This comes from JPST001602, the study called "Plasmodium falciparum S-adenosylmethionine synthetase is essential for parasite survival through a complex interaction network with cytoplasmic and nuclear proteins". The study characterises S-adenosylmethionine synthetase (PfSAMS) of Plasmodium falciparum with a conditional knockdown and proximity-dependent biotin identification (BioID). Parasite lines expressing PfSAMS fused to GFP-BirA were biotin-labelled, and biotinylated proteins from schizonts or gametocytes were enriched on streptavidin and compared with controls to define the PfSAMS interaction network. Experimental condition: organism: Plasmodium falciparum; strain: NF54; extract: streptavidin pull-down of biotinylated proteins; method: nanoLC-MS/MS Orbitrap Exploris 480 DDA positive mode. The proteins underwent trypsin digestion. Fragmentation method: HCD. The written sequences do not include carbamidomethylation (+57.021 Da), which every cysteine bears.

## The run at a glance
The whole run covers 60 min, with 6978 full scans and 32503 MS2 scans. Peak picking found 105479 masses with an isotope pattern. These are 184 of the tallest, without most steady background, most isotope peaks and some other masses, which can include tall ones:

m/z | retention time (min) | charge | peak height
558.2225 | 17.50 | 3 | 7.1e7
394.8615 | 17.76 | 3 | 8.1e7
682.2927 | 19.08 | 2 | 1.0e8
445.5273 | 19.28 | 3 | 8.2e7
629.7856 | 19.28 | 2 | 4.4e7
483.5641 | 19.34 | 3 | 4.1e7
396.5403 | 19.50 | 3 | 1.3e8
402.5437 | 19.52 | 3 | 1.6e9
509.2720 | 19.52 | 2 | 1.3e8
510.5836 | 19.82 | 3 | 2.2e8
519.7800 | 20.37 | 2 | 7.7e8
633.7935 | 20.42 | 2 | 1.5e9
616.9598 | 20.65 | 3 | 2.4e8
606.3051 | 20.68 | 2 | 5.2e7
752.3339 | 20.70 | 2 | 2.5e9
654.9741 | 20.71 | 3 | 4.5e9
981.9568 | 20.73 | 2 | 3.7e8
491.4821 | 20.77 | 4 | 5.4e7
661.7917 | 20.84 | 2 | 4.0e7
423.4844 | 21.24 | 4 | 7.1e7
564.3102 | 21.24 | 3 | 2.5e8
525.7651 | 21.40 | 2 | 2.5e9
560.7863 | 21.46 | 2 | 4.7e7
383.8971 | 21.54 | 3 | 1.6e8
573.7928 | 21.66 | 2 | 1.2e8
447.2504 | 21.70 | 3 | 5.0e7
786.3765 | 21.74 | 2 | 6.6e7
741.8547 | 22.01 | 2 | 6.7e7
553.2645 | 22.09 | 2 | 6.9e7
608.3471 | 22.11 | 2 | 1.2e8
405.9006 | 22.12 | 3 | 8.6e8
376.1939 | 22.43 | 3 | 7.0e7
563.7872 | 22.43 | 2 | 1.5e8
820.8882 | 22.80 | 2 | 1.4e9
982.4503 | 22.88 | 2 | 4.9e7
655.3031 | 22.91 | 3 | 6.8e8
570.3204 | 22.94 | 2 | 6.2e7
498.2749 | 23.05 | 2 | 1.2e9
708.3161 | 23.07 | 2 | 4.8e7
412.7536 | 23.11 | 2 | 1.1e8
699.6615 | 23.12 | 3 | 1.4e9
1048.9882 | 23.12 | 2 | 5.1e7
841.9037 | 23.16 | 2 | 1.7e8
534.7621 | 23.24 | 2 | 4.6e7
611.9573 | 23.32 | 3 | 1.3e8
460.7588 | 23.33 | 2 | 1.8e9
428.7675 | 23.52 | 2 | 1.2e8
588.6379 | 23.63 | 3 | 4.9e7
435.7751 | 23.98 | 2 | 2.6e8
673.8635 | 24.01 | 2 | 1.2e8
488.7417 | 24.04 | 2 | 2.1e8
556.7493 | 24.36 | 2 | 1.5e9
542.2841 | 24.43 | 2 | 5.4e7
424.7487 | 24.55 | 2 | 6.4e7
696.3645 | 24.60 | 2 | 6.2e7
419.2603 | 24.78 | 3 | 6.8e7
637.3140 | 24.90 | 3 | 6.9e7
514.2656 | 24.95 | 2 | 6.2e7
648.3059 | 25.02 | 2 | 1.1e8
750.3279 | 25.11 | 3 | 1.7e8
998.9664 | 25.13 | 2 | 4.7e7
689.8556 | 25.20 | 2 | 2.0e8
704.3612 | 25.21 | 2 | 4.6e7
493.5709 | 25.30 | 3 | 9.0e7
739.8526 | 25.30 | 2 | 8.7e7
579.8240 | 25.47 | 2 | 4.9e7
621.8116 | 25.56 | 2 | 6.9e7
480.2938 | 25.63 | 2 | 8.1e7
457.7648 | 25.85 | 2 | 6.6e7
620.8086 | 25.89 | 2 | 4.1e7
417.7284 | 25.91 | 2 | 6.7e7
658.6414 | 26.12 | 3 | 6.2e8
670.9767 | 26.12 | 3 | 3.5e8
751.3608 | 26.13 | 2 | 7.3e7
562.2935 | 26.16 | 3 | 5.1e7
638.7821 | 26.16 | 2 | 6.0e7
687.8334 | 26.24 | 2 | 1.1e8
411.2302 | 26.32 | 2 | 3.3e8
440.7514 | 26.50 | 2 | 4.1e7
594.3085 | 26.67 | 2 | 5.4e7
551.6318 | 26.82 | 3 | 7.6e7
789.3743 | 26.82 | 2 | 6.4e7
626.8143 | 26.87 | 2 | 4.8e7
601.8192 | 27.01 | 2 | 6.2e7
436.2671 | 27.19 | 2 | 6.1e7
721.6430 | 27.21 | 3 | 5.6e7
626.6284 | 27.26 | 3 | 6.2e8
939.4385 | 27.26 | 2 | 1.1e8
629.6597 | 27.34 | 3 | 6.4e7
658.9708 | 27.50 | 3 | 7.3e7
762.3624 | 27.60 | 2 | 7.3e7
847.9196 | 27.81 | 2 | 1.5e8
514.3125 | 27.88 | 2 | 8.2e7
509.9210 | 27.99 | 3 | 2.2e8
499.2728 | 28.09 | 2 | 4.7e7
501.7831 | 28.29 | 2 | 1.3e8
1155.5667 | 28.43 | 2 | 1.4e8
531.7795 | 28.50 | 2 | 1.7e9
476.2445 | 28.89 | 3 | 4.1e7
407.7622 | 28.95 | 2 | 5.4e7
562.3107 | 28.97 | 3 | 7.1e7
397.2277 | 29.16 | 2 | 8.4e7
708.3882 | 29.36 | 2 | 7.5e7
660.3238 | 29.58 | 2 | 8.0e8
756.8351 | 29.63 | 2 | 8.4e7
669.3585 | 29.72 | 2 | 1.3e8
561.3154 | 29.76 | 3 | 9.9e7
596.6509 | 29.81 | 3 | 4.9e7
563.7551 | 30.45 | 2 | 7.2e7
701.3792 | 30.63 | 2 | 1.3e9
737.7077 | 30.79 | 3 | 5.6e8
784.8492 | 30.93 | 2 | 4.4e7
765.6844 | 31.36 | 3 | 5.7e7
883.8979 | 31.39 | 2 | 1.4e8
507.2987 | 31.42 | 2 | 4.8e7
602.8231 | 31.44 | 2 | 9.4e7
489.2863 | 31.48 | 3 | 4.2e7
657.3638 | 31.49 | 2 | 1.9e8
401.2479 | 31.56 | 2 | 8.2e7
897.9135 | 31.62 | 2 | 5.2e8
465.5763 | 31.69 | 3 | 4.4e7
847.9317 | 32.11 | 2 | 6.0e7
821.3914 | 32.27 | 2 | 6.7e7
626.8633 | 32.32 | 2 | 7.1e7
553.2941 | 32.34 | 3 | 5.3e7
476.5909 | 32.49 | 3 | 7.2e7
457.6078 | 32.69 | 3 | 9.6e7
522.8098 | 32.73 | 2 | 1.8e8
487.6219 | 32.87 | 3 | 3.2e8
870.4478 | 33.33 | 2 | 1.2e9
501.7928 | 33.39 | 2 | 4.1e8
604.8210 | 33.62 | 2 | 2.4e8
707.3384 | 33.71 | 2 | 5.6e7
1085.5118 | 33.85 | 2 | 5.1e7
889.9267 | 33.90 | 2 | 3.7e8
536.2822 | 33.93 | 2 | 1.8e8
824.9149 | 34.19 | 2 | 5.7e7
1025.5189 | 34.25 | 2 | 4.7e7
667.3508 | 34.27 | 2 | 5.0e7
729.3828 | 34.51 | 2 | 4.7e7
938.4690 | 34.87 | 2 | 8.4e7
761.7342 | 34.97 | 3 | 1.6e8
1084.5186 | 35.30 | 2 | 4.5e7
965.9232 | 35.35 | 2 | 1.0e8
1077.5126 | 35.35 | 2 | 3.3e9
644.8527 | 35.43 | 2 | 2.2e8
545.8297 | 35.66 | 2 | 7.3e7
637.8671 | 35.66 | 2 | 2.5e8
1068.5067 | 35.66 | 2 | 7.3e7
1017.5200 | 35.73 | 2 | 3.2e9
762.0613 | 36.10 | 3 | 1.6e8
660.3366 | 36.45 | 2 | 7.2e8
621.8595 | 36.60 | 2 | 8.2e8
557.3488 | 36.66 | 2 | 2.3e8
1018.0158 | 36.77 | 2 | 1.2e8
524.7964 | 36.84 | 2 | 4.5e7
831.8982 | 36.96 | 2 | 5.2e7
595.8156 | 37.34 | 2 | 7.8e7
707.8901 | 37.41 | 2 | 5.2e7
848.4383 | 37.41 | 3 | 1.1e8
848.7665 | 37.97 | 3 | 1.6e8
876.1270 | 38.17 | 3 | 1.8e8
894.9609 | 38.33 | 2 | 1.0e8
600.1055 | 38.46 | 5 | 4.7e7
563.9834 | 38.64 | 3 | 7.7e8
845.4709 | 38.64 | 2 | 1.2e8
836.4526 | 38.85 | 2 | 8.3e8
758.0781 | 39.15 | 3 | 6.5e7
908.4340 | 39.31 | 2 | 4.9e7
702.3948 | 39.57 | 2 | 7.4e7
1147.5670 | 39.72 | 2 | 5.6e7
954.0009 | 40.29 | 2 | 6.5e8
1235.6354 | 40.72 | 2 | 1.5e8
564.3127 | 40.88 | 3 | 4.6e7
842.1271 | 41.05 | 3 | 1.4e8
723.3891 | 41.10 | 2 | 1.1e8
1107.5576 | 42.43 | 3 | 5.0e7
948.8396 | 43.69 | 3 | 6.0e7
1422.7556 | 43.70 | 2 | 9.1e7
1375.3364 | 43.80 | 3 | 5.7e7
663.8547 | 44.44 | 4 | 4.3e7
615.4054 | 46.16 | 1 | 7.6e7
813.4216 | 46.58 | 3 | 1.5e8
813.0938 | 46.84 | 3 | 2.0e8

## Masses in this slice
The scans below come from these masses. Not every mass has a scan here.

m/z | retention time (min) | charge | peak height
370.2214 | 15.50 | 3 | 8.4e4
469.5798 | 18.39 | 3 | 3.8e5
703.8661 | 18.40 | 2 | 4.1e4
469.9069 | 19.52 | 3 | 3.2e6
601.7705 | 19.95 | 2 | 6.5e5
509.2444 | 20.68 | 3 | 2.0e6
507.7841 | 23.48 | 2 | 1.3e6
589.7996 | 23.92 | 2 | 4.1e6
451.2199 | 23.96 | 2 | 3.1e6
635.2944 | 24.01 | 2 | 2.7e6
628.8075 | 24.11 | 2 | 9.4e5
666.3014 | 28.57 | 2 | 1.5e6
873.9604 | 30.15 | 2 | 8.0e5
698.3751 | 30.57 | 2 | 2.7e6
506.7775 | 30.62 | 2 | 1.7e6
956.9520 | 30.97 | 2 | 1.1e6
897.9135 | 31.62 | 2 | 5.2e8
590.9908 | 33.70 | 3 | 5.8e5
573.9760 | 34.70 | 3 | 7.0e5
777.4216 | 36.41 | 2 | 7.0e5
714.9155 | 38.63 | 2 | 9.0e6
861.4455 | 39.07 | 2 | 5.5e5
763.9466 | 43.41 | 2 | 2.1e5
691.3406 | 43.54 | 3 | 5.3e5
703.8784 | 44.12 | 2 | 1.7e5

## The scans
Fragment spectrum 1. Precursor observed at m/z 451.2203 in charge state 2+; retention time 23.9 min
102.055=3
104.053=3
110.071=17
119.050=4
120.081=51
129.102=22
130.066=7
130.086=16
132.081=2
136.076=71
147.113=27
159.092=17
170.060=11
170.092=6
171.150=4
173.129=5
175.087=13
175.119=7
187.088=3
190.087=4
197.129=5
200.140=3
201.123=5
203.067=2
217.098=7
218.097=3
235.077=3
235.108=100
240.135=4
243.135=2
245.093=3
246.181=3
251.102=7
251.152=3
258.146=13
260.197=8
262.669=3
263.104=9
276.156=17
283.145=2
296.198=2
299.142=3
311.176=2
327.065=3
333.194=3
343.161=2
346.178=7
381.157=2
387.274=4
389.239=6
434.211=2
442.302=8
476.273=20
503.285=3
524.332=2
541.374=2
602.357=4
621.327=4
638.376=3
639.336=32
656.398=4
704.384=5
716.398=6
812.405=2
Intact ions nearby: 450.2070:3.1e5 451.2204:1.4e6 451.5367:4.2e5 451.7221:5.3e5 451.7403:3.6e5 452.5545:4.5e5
Labelled peaks:
102.055	immonium E
120.081	immonium F
129.102	y1-H2O
130.086	y1-NH3
136.076	immonium Y
147.113	y1
173.129	int. SI-CO
201.123	int. SI
235.108	a2
243.135	int. IE
245.093	b2-H2O
251.102	int. YS
258.146	y2-H2O
263.104	b2
276.156	y2
389.239	y3
476.273	y4
621.327	y5-H2O
639.336	y5
Peptide: DFYSIEK
Confidence: 99%

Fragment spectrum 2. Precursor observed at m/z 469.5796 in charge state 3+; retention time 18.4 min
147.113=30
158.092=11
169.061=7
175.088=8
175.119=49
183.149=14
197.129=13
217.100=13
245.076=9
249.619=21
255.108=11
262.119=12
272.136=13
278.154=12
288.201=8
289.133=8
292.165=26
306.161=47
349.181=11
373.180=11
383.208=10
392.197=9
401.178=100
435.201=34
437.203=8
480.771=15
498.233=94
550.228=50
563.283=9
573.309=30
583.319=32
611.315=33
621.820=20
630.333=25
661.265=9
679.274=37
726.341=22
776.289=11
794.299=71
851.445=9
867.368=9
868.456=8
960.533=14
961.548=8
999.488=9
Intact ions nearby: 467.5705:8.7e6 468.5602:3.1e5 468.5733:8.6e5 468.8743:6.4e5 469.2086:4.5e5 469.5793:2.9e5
Labelled peaks:
147.113	y1
262.119	b2
278.154	y2
392.197	y3
480.771	y8^2+
573.309	y10^2+
621.820	y11-NH3^2+
630.333	y11^2+
960.533	y8
Peptide: FNGQTTRPINMK
Confidence: 99%
Likely co-fragmented peptide: DREPIDEDEMR (3+), giving y1 175.119, b2 272.136, y2 306.161, b3 401.178, y3 435.201, b4 498.233, y4 550.228, b5 611.315, y5 679.274, b6 726.341, y6 794.299

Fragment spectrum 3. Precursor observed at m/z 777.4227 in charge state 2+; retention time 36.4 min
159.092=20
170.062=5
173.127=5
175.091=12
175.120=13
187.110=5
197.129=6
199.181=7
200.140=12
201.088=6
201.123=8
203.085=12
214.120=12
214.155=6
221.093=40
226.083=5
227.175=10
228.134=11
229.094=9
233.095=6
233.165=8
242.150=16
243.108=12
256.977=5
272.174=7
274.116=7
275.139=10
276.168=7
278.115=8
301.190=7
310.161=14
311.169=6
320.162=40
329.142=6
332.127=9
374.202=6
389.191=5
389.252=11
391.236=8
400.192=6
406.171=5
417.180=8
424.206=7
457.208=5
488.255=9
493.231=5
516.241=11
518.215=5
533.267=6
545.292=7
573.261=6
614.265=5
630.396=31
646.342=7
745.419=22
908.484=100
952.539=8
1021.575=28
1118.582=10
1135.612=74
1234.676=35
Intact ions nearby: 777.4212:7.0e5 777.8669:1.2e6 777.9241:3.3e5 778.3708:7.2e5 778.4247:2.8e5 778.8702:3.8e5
Labelled peaks:
175.120	y1
199.181	int. II-CO
200.140	int. NI-CO
203.085	b2-H2O
214.120	int. VN
214.155	int. QI-CO
221.093	b2
227.175	int. II
228.134	int. NI
242.150	int. QI
276.168	y2
320.162	b3
389.252	y3
516.241	b5-NH3
533.267	b5
630.396	y5
745.419	y6
908.484	y7
1021.575	y8
1118.582	y9-NH3
1135.612	y9
1234.676	y10
Peptide: YGVVNIYDQIITR
Confidence: 99%

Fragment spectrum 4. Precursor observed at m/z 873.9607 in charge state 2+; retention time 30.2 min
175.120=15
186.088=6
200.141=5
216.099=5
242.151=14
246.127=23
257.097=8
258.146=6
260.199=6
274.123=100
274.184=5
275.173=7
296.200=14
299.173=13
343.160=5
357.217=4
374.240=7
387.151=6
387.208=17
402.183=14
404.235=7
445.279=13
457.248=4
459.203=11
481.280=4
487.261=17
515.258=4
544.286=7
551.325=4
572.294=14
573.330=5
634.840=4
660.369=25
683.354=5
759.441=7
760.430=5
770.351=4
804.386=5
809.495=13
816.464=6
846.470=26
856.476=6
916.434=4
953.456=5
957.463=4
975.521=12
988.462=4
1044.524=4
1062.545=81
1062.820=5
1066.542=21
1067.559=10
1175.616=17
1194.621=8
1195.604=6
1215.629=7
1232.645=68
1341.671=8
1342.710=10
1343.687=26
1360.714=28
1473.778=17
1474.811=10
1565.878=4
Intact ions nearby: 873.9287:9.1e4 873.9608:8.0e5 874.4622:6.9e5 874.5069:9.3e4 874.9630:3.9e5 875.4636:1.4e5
Labelled peaks:
186.088	int. QG
216.099	int. SQ
242.151	int. IQ
246.127	a2
258.146	int. GIS
260.199	y2
274.123	b2
299.173	int. IQG
357.217	y3-NH3
374.240	y3
387.208	b3
402.183	int. CIQ
445.279	y4
459.203	int. CIQG
515.258	b4
572.294	b5
573.330	y5
660.369	y6
759.441	y7
846.470	y8
975.521	y9
988.462	b9
1044.524	y10-H2O
1062.545	y10
1175.616	y11
1215.629	y12-NH3
1232.645	y12
1342.710	y13-H2O
1343.687	y13-NH3
1360.714	y13
1473.778	y14
Peptide: ICIQGISESVSQANIK
Confidence: 99%

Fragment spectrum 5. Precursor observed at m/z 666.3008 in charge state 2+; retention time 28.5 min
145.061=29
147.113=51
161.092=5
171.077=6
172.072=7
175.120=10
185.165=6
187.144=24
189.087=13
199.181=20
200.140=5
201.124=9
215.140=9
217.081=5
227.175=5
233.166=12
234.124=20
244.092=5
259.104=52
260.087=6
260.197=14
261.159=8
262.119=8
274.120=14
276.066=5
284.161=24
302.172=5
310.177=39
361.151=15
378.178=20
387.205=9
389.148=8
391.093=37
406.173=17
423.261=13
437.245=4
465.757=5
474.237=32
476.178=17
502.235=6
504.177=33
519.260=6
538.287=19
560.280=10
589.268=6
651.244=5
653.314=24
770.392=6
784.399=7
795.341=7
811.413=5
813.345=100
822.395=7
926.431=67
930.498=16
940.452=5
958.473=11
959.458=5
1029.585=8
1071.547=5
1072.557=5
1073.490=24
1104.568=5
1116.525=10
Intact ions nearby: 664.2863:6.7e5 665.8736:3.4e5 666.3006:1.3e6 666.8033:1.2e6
Labelled peaks:
145.061	b2
147.113	y1
172.072	int. GN
233.166	int. FL-CO
234.124	int. NF-CO
259.104	b3
261.159	int. FL
262.119	int. NF
274.120	int. LC
276.066	int. CD
310.177	y2
378.178	a4
389.148	b4-NH3
391.093	int. CDD
406.173	b4
423.261	y3
502.235	b5-NH3
504.177	int. LCDD
519.260	b5
538.287	y4
653.314	y5
795.341	y6-H2O
813.345	y6
926.431	y7
1073.490	y8
Peptide: SGNFLCDDIYK
Confidence: 99%

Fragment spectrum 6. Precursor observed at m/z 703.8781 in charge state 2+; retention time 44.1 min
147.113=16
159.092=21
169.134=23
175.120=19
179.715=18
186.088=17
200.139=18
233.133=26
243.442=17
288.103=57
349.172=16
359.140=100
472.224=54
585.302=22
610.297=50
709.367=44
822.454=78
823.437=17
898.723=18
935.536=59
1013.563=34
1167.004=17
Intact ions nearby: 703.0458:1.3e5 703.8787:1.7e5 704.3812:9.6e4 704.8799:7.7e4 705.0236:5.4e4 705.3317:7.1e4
Labelled peaks:
175.120	y1
186.088	int. NA
288.103	b2
359.140	b3
472.224	b4
610.297	y6
709.367	y7
822.454	y8
935.536	y9
Peptide: (ac)-MNALILVGGYGTR
Confidence: 99%

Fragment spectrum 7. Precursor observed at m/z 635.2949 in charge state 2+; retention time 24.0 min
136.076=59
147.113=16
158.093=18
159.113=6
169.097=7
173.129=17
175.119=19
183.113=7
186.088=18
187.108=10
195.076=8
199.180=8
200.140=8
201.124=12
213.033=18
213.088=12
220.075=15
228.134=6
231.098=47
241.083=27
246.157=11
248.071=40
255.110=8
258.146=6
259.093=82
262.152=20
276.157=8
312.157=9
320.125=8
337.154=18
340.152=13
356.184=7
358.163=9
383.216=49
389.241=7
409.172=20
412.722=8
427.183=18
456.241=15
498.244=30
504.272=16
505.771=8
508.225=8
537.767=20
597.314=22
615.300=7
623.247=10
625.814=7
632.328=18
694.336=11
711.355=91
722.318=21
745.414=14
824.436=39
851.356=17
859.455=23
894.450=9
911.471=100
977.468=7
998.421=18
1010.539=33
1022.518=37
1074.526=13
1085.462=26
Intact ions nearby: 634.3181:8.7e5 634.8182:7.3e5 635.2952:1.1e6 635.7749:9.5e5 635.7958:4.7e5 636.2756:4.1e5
Labelled peaks:
136.076	immonium Y
147.113	y1
220.075	a2
248.071	b2
258.146	y2-H2O
276.157	y2
340.152	int. DLE-H2O
358.163	int. DLE
389.241	y3
504.272	y4
615.300	y5-NH3
632.328	y5
745.414	y6
859.455	y7
1022.518	y8
Peptide: SCYNIQDLEK
Confidence: 99%
Likely co-fragmented peptide: NASFEVDMDSR (2+), giving y1 175.119, b2 186.088, y2 262.152, y5 623.247, y6 722.318, y7 851.356, y9 1085.462

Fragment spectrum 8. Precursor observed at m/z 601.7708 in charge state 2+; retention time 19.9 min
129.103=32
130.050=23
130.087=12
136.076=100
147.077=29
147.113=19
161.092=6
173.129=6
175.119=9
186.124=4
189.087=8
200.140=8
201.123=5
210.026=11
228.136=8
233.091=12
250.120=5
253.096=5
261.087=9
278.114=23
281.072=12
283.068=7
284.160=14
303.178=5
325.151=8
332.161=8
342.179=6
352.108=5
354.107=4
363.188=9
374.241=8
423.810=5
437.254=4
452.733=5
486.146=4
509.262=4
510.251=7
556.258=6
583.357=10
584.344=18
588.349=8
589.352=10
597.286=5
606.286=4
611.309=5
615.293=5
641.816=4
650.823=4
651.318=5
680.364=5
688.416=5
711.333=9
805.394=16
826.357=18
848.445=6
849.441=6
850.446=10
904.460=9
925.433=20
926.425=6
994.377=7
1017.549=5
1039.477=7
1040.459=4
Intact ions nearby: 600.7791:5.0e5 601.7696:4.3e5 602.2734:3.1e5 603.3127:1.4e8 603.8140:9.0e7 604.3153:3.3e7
Labelled peaks:
129.103	y1-H2O
130.087	y1-NH3
136.076	immonium Y
147.113	y1
250.120	a2
261.087	b2-NH3
278.114	b2
363.188	y3
510.251	y4
597.286	y5
711.333	y6
826.357	y7
925.433	y8
1039.477	y9
Peptide: YNVDNSFSEK
Confidence: 99%

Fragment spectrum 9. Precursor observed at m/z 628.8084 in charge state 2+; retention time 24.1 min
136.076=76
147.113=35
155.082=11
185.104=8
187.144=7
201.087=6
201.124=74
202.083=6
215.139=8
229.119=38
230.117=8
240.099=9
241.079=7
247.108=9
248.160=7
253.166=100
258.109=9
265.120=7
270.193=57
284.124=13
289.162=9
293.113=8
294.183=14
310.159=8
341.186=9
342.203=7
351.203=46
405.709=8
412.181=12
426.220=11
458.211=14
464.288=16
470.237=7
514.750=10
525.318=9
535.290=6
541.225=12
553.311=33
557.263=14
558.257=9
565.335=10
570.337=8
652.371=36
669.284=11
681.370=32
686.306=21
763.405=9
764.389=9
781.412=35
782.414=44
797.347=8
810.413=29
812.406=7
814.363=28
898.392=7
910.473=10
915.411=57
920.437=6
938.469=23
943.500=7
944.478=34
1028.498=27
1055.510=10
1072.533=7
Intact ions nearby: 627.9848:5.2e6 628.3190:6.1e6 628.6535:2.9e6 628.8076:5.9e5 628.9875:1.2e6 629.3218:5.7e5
Labelled peaks:
201.124	a2
229.119	b2
289.162	y2
342.203	b3
426.220	y3
458.211	y7^2+
514.750	y8^2+
557.263	y4
669.284	y5-NH3
686.306	y5
814.363	y6
898.392	y7-NH3
915.411	y7
1028.498	y8
Peptide: DILTQEMHNR
Confidence: 99%

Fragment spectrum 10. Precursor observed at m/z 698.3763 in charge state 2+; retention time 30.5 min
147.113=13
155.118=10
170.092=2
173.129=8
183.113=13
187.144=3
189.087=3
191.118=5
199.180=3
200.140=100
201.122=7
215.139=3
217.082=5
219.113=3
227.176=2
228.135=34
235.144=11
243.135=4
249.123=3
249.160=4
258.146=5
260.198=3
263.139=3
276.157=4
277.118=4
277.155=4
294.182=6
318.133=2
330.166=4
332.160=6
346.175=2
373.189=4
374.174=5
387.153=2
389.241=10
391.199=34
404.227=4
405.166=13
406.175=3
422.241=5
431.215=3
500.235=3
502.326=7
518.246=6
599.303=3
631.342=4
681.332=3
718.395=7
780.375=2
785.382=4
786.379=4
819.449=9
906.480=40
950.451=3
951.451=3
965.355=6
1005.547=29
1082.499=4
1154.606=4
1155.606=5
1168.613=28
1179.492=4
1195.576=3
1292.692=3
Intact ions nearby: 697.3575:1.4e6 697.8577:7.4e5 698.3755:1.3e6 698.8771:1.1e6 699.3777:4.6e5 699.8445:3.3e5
Labelled peaks:
147.113	y1
189.087	int. ST
199.180	int. IL-CO
200.140	a2
215.139	int. EI-CO
217.082	int. SE
227.176	int. IL
228.135	b2
235.144	int. YV-CO
243.135	int. EI
249.160	int. LY-CO
258.146	y2-H2O
263.139	int. YV
276.157	y2
277.155	int. LY
318.133	int. TSE
330.166	int. SEI
373.189	b3-H2O
374.174	b3-NH3
389.241	y3
391.199	b3
405.166	int. STSE
431.215	int. TSEI
502.326	y4
718.395	y6
819.449	y7
906.480	y8
1005.547	y9
1168.613	y10
Peptide: NLYVSTSEILEK
Confidence: 99%

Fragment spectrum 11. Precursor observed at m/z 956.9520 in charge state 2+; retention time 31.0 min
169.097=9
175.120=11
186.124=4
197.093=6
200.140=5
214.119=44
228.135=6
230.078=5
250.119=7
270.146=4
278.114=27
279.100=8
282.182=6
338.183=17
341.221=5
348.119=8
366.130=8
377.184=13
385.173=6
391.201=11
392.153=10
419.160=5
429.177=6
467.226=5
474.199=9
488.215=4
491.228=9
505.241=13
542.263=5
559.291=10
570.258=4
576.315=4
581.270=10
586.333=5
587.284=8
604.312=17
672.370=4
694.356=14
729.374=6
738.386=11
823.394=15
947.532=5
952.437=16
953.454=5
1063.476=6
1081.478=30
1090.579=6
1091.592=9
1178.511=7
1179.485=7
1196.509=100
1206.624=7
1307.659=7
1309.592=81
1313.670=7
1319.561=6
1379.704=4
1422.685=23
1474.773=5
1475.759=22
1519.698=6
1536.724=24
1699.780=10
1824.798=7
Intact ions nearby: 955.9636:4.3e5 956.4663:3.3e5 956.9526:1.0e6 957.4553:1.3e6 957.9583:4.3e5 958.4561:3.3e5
Labelled peaks:
175.120	y1
186.124	a2
197.093	b2-NH3
200.140	int. NL-CO
214.119	b2
228.135	int. NL
250.119	int. NY-CO
278.114	int. NY
338.183	y2
341.221	int. NLI
377.184	b3
391.201	int. YNL
467.226	y3
474.199	b4-NH3
491.228	b4
505.241	int. NYNL
576.315	a5
581.270	y4
587.284	b5-NH3
604.312	b5
694.356	y5
823.394	y6
952.437	y7
1063.476	y8-H2O
1081.478	y8
1178.511	y9-H2O
1179.485	y9-NH3
1196.509	y9
1309.592	y10
1422.685	y11
1519.698	y12-NH3
1536.724	y12
1699.780	y13
Peptide: VNYNLIDEEELNEYR
Confidence: 99%

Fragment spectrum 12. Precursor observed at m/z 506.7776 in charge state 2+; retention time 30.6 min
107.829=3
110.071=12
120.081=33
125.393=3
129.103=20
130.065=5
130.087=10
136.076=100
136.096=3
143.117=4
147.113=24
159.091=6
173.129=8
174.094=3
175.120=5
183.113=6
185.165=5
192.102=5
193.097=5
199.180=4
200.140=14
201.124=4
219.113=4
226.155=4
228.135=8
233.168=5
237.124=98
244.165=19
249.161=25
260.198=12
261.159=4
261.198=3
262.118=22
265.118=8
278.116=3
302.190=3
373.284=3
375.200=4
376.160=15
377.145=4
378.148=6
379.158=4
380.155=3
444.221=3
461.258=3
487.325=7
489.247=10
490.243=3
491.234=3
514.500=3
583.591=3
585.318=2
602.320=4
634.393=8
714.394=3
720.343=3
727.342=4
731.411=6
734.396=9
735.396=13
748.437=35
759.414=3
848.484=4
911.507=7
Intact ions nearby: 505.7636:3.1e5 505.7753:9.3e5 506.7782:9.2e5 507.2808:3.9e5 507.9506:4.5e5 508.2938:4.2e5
Labelled peaks:
120.081	immonium F
129.103	y1-H2O
130.087	y1-NH3
136.076	immonium Y
147.113	y1
200.140	int. NI-CO
228.135	int. NI
237.124	a2
244.165	y4^2+
260.198	y2
262.118	int. NF
265.118	b2
278.116	int. YN
373.284	y3
376.160	int. NFN
379.158	b3
487.325	y4
489.247	int. NFNI
634.393	y5
731.411	y6-NH3
748.437	y6
911.507	y7
Peptide: TYNFNILK
Confidence: 99%

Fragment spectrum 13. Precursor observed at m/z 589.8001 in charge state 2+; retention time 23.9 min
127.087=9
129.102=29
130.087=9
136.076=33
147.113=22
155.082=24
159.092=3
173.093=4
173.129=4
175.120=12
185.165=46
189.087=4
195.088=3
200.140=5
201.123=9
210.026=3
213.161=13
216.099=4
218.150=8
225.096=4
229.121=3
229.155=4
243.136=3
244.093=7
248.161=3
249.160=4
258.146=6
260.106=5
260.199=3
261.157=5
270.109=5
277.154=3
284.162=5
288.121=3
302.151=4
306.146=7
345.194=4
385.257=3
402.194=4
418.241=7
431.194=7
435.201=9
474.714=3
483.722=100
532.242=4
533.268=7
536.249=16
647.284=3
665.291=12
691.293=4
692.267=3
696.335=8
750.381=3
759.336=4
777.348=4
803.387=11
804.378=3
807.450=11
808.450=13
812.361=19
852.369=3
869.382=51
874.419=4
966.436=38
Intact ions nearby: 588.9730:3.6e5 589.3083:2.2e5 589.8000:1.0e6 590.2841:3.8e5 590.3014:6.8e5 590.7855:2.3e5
Labelled peaks:
127.087	int. PG-CO
129.102	y1-H2O
130.087	y1-NH3
147.113	y1
155.082	int. PG
185.165	a2
213.161	b2
258.146	y2-NH3
302.151	int. PGF
431.194	int. PGFE
435.201	y3
474.714	y8-H2O^2+
483.722	y8^2+
532.242	int. PGFET
536.249	y4
647.284	y5-H2O
665.291	y5
692.267	int. PGFETC
812.361	y6
869.382	y7
966.436	y8
Peptide: LVPGFETCQK
Confidence: 99%

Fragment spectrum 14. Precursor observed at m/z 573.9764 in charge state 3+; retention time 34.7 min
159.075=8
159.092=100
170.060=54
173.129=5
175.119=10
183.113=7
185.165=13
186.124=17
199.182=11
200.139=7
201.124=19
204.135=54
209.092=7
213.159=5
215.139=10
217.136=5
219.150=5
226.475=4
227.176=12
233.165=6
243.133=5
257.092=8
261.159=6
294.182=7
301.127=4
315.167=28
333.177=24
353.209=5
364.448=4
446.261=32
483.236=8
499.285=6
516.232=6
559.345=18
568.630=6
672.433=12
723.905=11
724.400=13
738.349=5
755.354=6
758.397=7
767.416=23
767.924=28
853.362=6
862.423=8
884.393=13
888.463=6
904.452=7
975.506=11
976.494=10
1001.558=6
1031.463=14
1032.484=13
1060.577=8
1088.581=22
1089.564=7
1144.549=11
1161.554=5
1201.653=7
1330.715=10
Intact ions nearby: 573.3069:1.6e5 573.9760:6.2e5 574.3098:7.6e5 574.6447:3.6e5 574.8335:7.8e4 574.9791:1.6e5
Labelled peaks:
159.092	immonium W
186.124	y2-H2O
199.182	int. LI-CO
204.135	y2
215.139	int. IE-CO
227.176	int. LI
233.165	int. FL-CO
243.133	int. IE
261.159	int. FL
315.167	y3-H2O
333.177	y3
446.261	y4
483.236	b4-H2O
516.232	b8-NH3^2+
559.345	y5
672.433	y6
723.905	y12^2+
724.400	y12^2+ 13C
755.354	b6-NH3
767.416	y13^2+
767.924	y13^2+ 13C
884.393	b7-NH3
1031.463	b8-NH3
1144.549	b9-NH3
1201.653	y10-H2O
Peptide: WSNIRDEFLIIEGK
Confidence: 99%

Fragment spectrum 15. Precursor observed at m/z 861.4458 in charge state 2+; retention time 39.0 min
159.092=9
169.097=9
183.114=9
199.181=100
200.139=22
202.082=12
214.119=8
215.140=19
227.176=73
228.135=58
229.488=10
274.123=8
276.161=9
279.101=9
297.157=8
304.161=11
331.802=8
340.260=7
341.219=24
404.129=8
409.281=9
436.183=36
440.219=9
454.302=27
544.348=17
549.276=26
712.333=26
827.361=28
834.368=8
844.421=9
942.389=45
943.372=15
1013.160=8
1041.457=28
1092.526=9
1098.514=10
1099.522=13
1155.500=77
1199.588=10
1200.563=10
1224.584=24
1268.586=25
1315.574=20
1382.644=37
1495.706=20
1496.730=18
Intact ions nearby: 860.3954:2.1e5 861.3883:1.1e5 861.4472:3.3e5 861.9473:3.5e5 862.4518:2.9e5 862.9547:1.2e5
Labelled peaks:
199.181	a2
200.139	int. IN-CO
214.119	int. NV
227.176	b2
228.135	int. IN
274.123	int. LC
340.260	b3
341.219	int. IIN
436.183	y3
454.302	b4
549.276	y4
712.333	y5
827.361	y6
942.389	y7
1041.457	y8
1155.500	y9
1268.586	y10
1382.644	y11
1495.706	y12
Peptide: LIININVDDYLCEK
Confidence: 99%

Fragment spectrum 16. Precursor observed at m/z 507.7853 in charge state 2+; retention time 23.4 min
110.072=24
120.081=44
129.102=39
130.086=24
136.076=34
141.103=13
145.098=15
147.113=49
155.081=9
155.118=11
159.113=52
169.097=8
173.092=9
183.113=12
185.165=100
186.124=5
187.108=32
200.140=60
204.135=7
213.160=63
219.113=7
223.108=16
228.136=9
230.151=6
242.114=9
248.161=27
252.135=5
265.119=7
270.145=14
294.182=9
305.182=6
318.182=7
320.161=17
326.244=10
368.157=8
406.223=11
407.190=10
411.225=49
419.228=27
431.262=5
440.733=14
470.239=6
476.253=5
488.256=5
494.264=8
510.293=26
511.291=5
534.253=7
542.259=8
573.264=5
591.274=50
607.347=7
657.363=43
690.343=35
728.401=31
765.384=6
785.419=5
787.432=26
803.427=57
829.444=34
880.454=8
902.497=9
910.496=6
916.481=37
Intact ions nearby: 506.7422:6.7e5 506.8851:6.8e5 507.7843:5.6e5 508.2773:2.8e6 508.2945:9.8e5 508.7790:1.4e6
Labelled peaks:
129.102	y1-H2O
130.086	y1-NH3
147.113	y1
200.140	a2
228.136	b2
431.262	y4
787.432	y7
Peptide: NIDLQNAVK
Confidence: 90%
Likely co-fragmented peptide: VSTAFVYTK (2+), giving b2 187.108, y2 248.161, y3 411.225, y4 510.293, y5 657.363, y6 728.401, y7 829.444, y8 916.481

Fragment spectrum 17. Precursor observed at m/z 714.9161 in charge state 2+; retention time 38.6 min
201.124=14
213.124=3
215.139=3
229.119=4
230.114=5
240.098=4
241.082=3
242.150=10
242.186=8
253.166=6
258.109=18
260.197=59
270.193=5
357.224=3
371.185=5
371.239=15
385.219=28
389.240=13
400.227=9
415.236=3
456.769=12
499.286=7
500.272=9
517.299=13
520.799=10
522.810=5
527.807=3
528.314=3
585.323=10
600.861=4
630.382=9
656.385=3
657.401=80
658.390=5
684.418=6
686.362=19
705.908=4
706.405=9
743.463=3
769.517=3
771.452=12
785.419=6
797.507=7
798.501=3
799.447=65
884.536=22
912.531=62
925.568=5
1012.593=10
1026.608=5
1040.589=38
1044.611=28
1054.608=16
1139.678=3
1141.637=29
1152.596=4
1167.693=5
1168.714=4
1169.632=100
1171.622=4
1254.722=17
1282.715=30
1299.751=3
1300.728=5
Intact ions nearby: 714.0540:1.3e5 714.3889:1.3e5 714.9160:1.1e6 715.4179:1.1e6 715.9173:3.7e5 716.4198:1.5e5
Labelled peaks:
201.124	a2
229.119	b2
230.114	int. QE-CO
240.098	int. QE-H2O
242.150	int. IQ
242.186	y2-H2O
258.109	int. QE
260.197	y2
270.193	int. LR
357.224	a3
385.219	b3
389.240	y3
400.227	b7^2+
415.236	int. PGFI
456.769	b8^2+
499.286	y4-H2O
500.272	y4-NH3
517.299	y4
520.799	b9^2+
522.810	y9^2+
585.323	b10^2+
600.861	y10^2+
630.382	y5
657.401	y11^2+
686.362	b6
705.908	parent-H2O^2+
706.405	parent-NH3^2+
743.463	y6
771.452	a7
799.447	b7
884.536	a8
912.531	b8
1012.593	a9
1026.608	y9-H2O
1040.589	b9
1044.611	y9
1141.637	a10
1152.596	b10-NH3
1169.632	b10
1254.722	a11
1282.715	b11
Peptide: DLRPGFIIQELK
Confidence: 99%

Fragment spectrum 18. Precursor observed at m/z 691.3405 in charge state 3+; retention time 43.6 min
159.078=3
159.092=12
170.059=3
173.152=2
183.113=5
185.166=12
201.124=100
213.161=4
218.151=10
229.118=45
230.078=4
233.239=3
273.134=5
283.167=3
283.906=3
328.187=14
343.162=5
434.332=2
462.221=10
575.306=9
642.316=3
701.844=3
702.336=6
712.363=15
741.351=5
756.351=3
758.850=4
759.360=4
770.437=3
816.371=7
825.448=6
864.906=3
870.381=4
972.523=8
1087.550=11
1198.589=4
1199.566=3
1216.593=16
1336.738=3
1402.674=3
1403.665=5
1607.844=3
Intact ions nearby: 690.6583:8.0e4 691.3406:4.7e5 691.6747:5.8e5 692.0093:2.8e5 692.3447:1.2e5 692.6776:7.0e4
Labelled peaks:
159.092	immonium W
185.166	int. IV-CO
201.124	a2
213.161	int. IV
218.151	y2
229.118	b2
230.078	int. DN
328.187	b3
343.162	int. LDN
462.221	y4
575.306	y5
701.844	y11^2+
712.363	y6
758.850	y12^2+
816.371	y13^2+
825.448	y7
972.523	y8
1087.550	y9
1198.589	y10-H2O
1199.566	y10-NH3
1216.593	y10
1402.674	y11
1403.665	y11 13C
Peptide: DIVLDNWEDFLHIDEAK
Confidence: 99%

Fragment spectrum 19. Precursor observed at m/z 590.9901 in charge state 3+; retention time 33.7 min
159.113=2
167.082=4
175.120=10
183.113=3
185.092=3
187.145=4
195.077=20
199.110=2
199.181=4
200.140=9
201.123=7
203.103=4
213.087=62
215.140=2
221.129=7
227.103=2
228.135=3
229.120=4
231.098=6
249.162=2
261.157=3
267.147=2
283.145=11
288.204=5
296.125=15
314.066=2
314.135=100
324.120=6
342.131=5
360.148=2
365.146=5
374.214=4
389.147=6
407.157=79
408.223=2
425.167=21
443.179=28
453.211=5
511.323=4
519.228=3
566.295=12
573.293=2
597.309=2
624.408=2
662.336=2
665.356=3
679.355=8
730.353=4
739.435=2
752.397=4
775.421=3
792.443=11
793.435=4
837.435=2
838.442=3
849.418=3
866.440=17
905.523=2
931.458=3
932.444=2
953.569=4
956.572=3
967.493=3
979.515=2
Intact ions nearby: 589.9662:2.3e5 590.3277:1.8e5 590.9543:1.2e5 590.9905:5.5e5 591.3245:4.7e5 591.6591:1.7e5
Labelled peaks:
175.120	y1
200.140	a2
228.135	b2
453.211	y3
566.295	y4
679.355	b6
752.397	y6
792.443	b7
849.418	y7-NH3
866.440	y7
905.523	b8
979.515	y8
Peptide: LNHSLNLINSVIYDR
Confidence: 99%

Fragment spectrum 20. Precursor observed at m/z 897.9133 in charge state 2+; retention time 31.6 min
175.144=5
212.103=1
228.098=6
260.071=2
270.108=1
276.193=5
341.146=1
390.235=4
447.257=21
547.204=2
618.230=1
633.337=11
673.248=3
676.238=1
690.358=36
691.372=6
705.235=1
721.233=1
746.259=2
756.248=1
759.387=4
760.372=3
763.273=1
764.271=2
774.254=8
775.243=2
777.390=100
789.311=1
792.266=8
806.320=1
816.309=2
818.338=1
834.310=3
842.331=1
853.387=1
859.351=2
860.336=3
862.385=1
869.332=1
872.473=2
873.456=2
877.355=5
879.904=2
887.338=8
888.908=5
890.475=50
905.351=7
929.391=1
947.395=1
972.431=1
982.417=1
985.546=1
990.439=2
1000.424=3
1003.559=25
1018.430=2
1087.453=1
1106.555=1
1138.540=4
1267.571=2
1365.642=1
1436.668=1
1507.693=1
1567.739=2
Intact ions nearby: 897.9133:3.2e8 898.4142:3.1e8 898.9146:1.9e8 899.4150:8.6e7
Labelled peaks: none
Peptide: unidentified

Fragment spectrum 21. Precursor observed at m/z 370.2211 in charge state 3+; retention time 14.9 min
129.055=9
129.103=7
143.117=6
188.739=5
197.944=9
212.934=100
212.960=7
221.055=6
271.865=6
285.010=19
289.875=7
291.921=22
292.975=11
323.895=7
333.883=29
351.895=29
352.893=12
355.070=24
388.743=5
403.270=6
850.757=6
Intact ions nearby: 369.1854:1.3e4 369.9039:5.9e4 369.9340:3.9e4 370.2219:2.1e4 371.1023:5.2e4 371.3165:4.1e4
Labelled peaks: none
Peptide: none found

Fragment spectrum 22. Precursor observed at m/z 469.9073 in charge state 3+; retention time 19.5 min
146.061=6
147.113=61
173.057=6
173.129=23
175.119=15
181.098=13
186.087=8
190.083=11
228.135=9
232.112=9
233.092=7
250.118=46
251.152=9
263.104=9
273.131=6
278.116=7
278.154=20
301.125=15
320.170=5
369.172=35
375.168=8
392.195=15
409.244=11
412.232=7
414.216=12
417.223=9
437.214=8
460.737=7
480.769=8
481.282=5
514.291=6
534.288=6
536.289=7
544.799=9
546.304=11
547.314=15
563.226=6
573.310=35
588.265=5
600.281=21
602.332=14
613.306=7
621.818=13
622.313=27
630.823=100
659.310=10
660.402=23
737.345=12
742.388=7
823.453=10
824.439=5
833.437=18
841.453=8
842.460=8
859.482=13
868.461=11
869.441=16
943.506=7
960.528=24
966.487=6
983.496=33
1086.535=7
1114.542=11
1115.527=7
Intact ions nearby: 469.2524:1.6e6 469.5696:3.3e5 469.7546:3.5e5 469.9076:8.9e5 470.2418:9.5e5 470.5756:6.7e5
Compared with scan 2, the neutral mass is about 0.98 Da heavier. Recurring here: that scan's y1, y2, y3, y8, y8^2+ and y10^2+. Moved by the same mass, divided by the ion's charge: scan 2's b2 to 263.104, y11^2+ to 630.823.
Labelled peaks:
147.113	y1
173.057	int. N(deam)G
186.087	int. GQ
228.135	int. IN
263.104	b2
278.154	y2
375.168	y3-NH3
392.195	y3
480.769	y8^2+
536.289	y9-NH3^2+
544.799	y9^2+
573.310	y10^2+
602.332	y5
621.818	y11-H2O^2+
622.313	y11-NH3^2+
630.823	y11^2+
842.460	y7-NH3
859.482	y7
943.506	y8-NH3
960.528	y8
Peptide: FN(deam)GQTTRPINMK
Confidence: 99%

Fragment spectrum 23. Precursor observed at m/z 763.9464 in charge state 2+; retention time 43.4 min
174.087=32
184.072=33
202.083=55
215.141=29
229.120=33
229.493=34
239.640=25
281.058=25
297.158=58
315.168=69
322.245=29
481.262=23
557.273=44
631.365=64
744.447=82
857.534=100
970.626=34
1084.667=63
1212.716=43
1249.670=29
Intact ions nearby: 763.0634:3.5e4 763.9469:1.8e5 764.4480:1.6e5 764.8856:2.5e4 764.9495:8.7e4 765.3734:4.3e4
Labelled peaks:
174.087	a2
184.072	b2-H2O
202.083	b2
297.158	b3-H2O
315.168	b3
557.273	b5
631.365	y5
744.447	y6
857.534	y7
970.626	y8
1084.667	y9
1212.716	y10
1249.670	b11-H2O
Peptide: NSLQNILIEEIIK
Confidence: 99%

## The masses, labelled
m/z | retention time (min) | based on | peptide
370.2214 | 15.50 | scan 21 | unassigned
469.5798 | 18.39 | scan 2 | FNGQTTRPINMK
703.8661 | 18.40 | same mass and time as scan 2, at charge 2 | FNGQTTRPINMK
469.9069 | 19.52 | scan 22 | FN(deam)GQTTRPINMK
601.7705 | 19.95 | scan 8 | YNVDNSFSEK
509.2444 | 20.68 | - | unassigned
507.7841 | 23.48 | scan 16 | NIDLQNAVK
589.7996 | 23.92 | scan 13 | LVPGFETCQK
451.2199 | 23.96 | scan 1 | DFYSIEK
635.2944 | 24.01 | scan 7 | SCYNIQDLEK
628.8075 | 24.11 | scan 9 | DILTQEMHNR
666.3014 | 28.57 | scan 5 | SGNFLCDDIYK
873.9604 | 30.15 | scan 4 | ICIQGISESVSQANIK
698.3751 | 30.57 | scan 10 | NLYVSTSEILEK
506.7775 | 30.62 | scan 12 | TYNFNILK
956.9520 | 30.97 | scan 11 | VNYNLIDEEELNEYR
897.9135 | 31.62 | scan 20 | unassigned
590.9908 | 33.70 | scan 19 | LNHSLNLINSVIYDR
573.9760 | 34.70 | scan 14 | WSNIRDEFLIIEGK
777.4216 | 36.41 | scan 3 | YGVVNIYDQIITR
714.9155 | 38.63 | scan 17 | DLRPGFIIQELK
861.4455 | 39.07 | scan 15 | LIININVDDYLCEK
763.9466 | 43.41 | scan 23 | NSLQNILIEEIIK
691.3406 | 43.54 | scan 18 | DIVLDNWEDFLHIDEAK
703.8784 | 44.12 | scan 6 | (ac)-MNALILVGGYGTR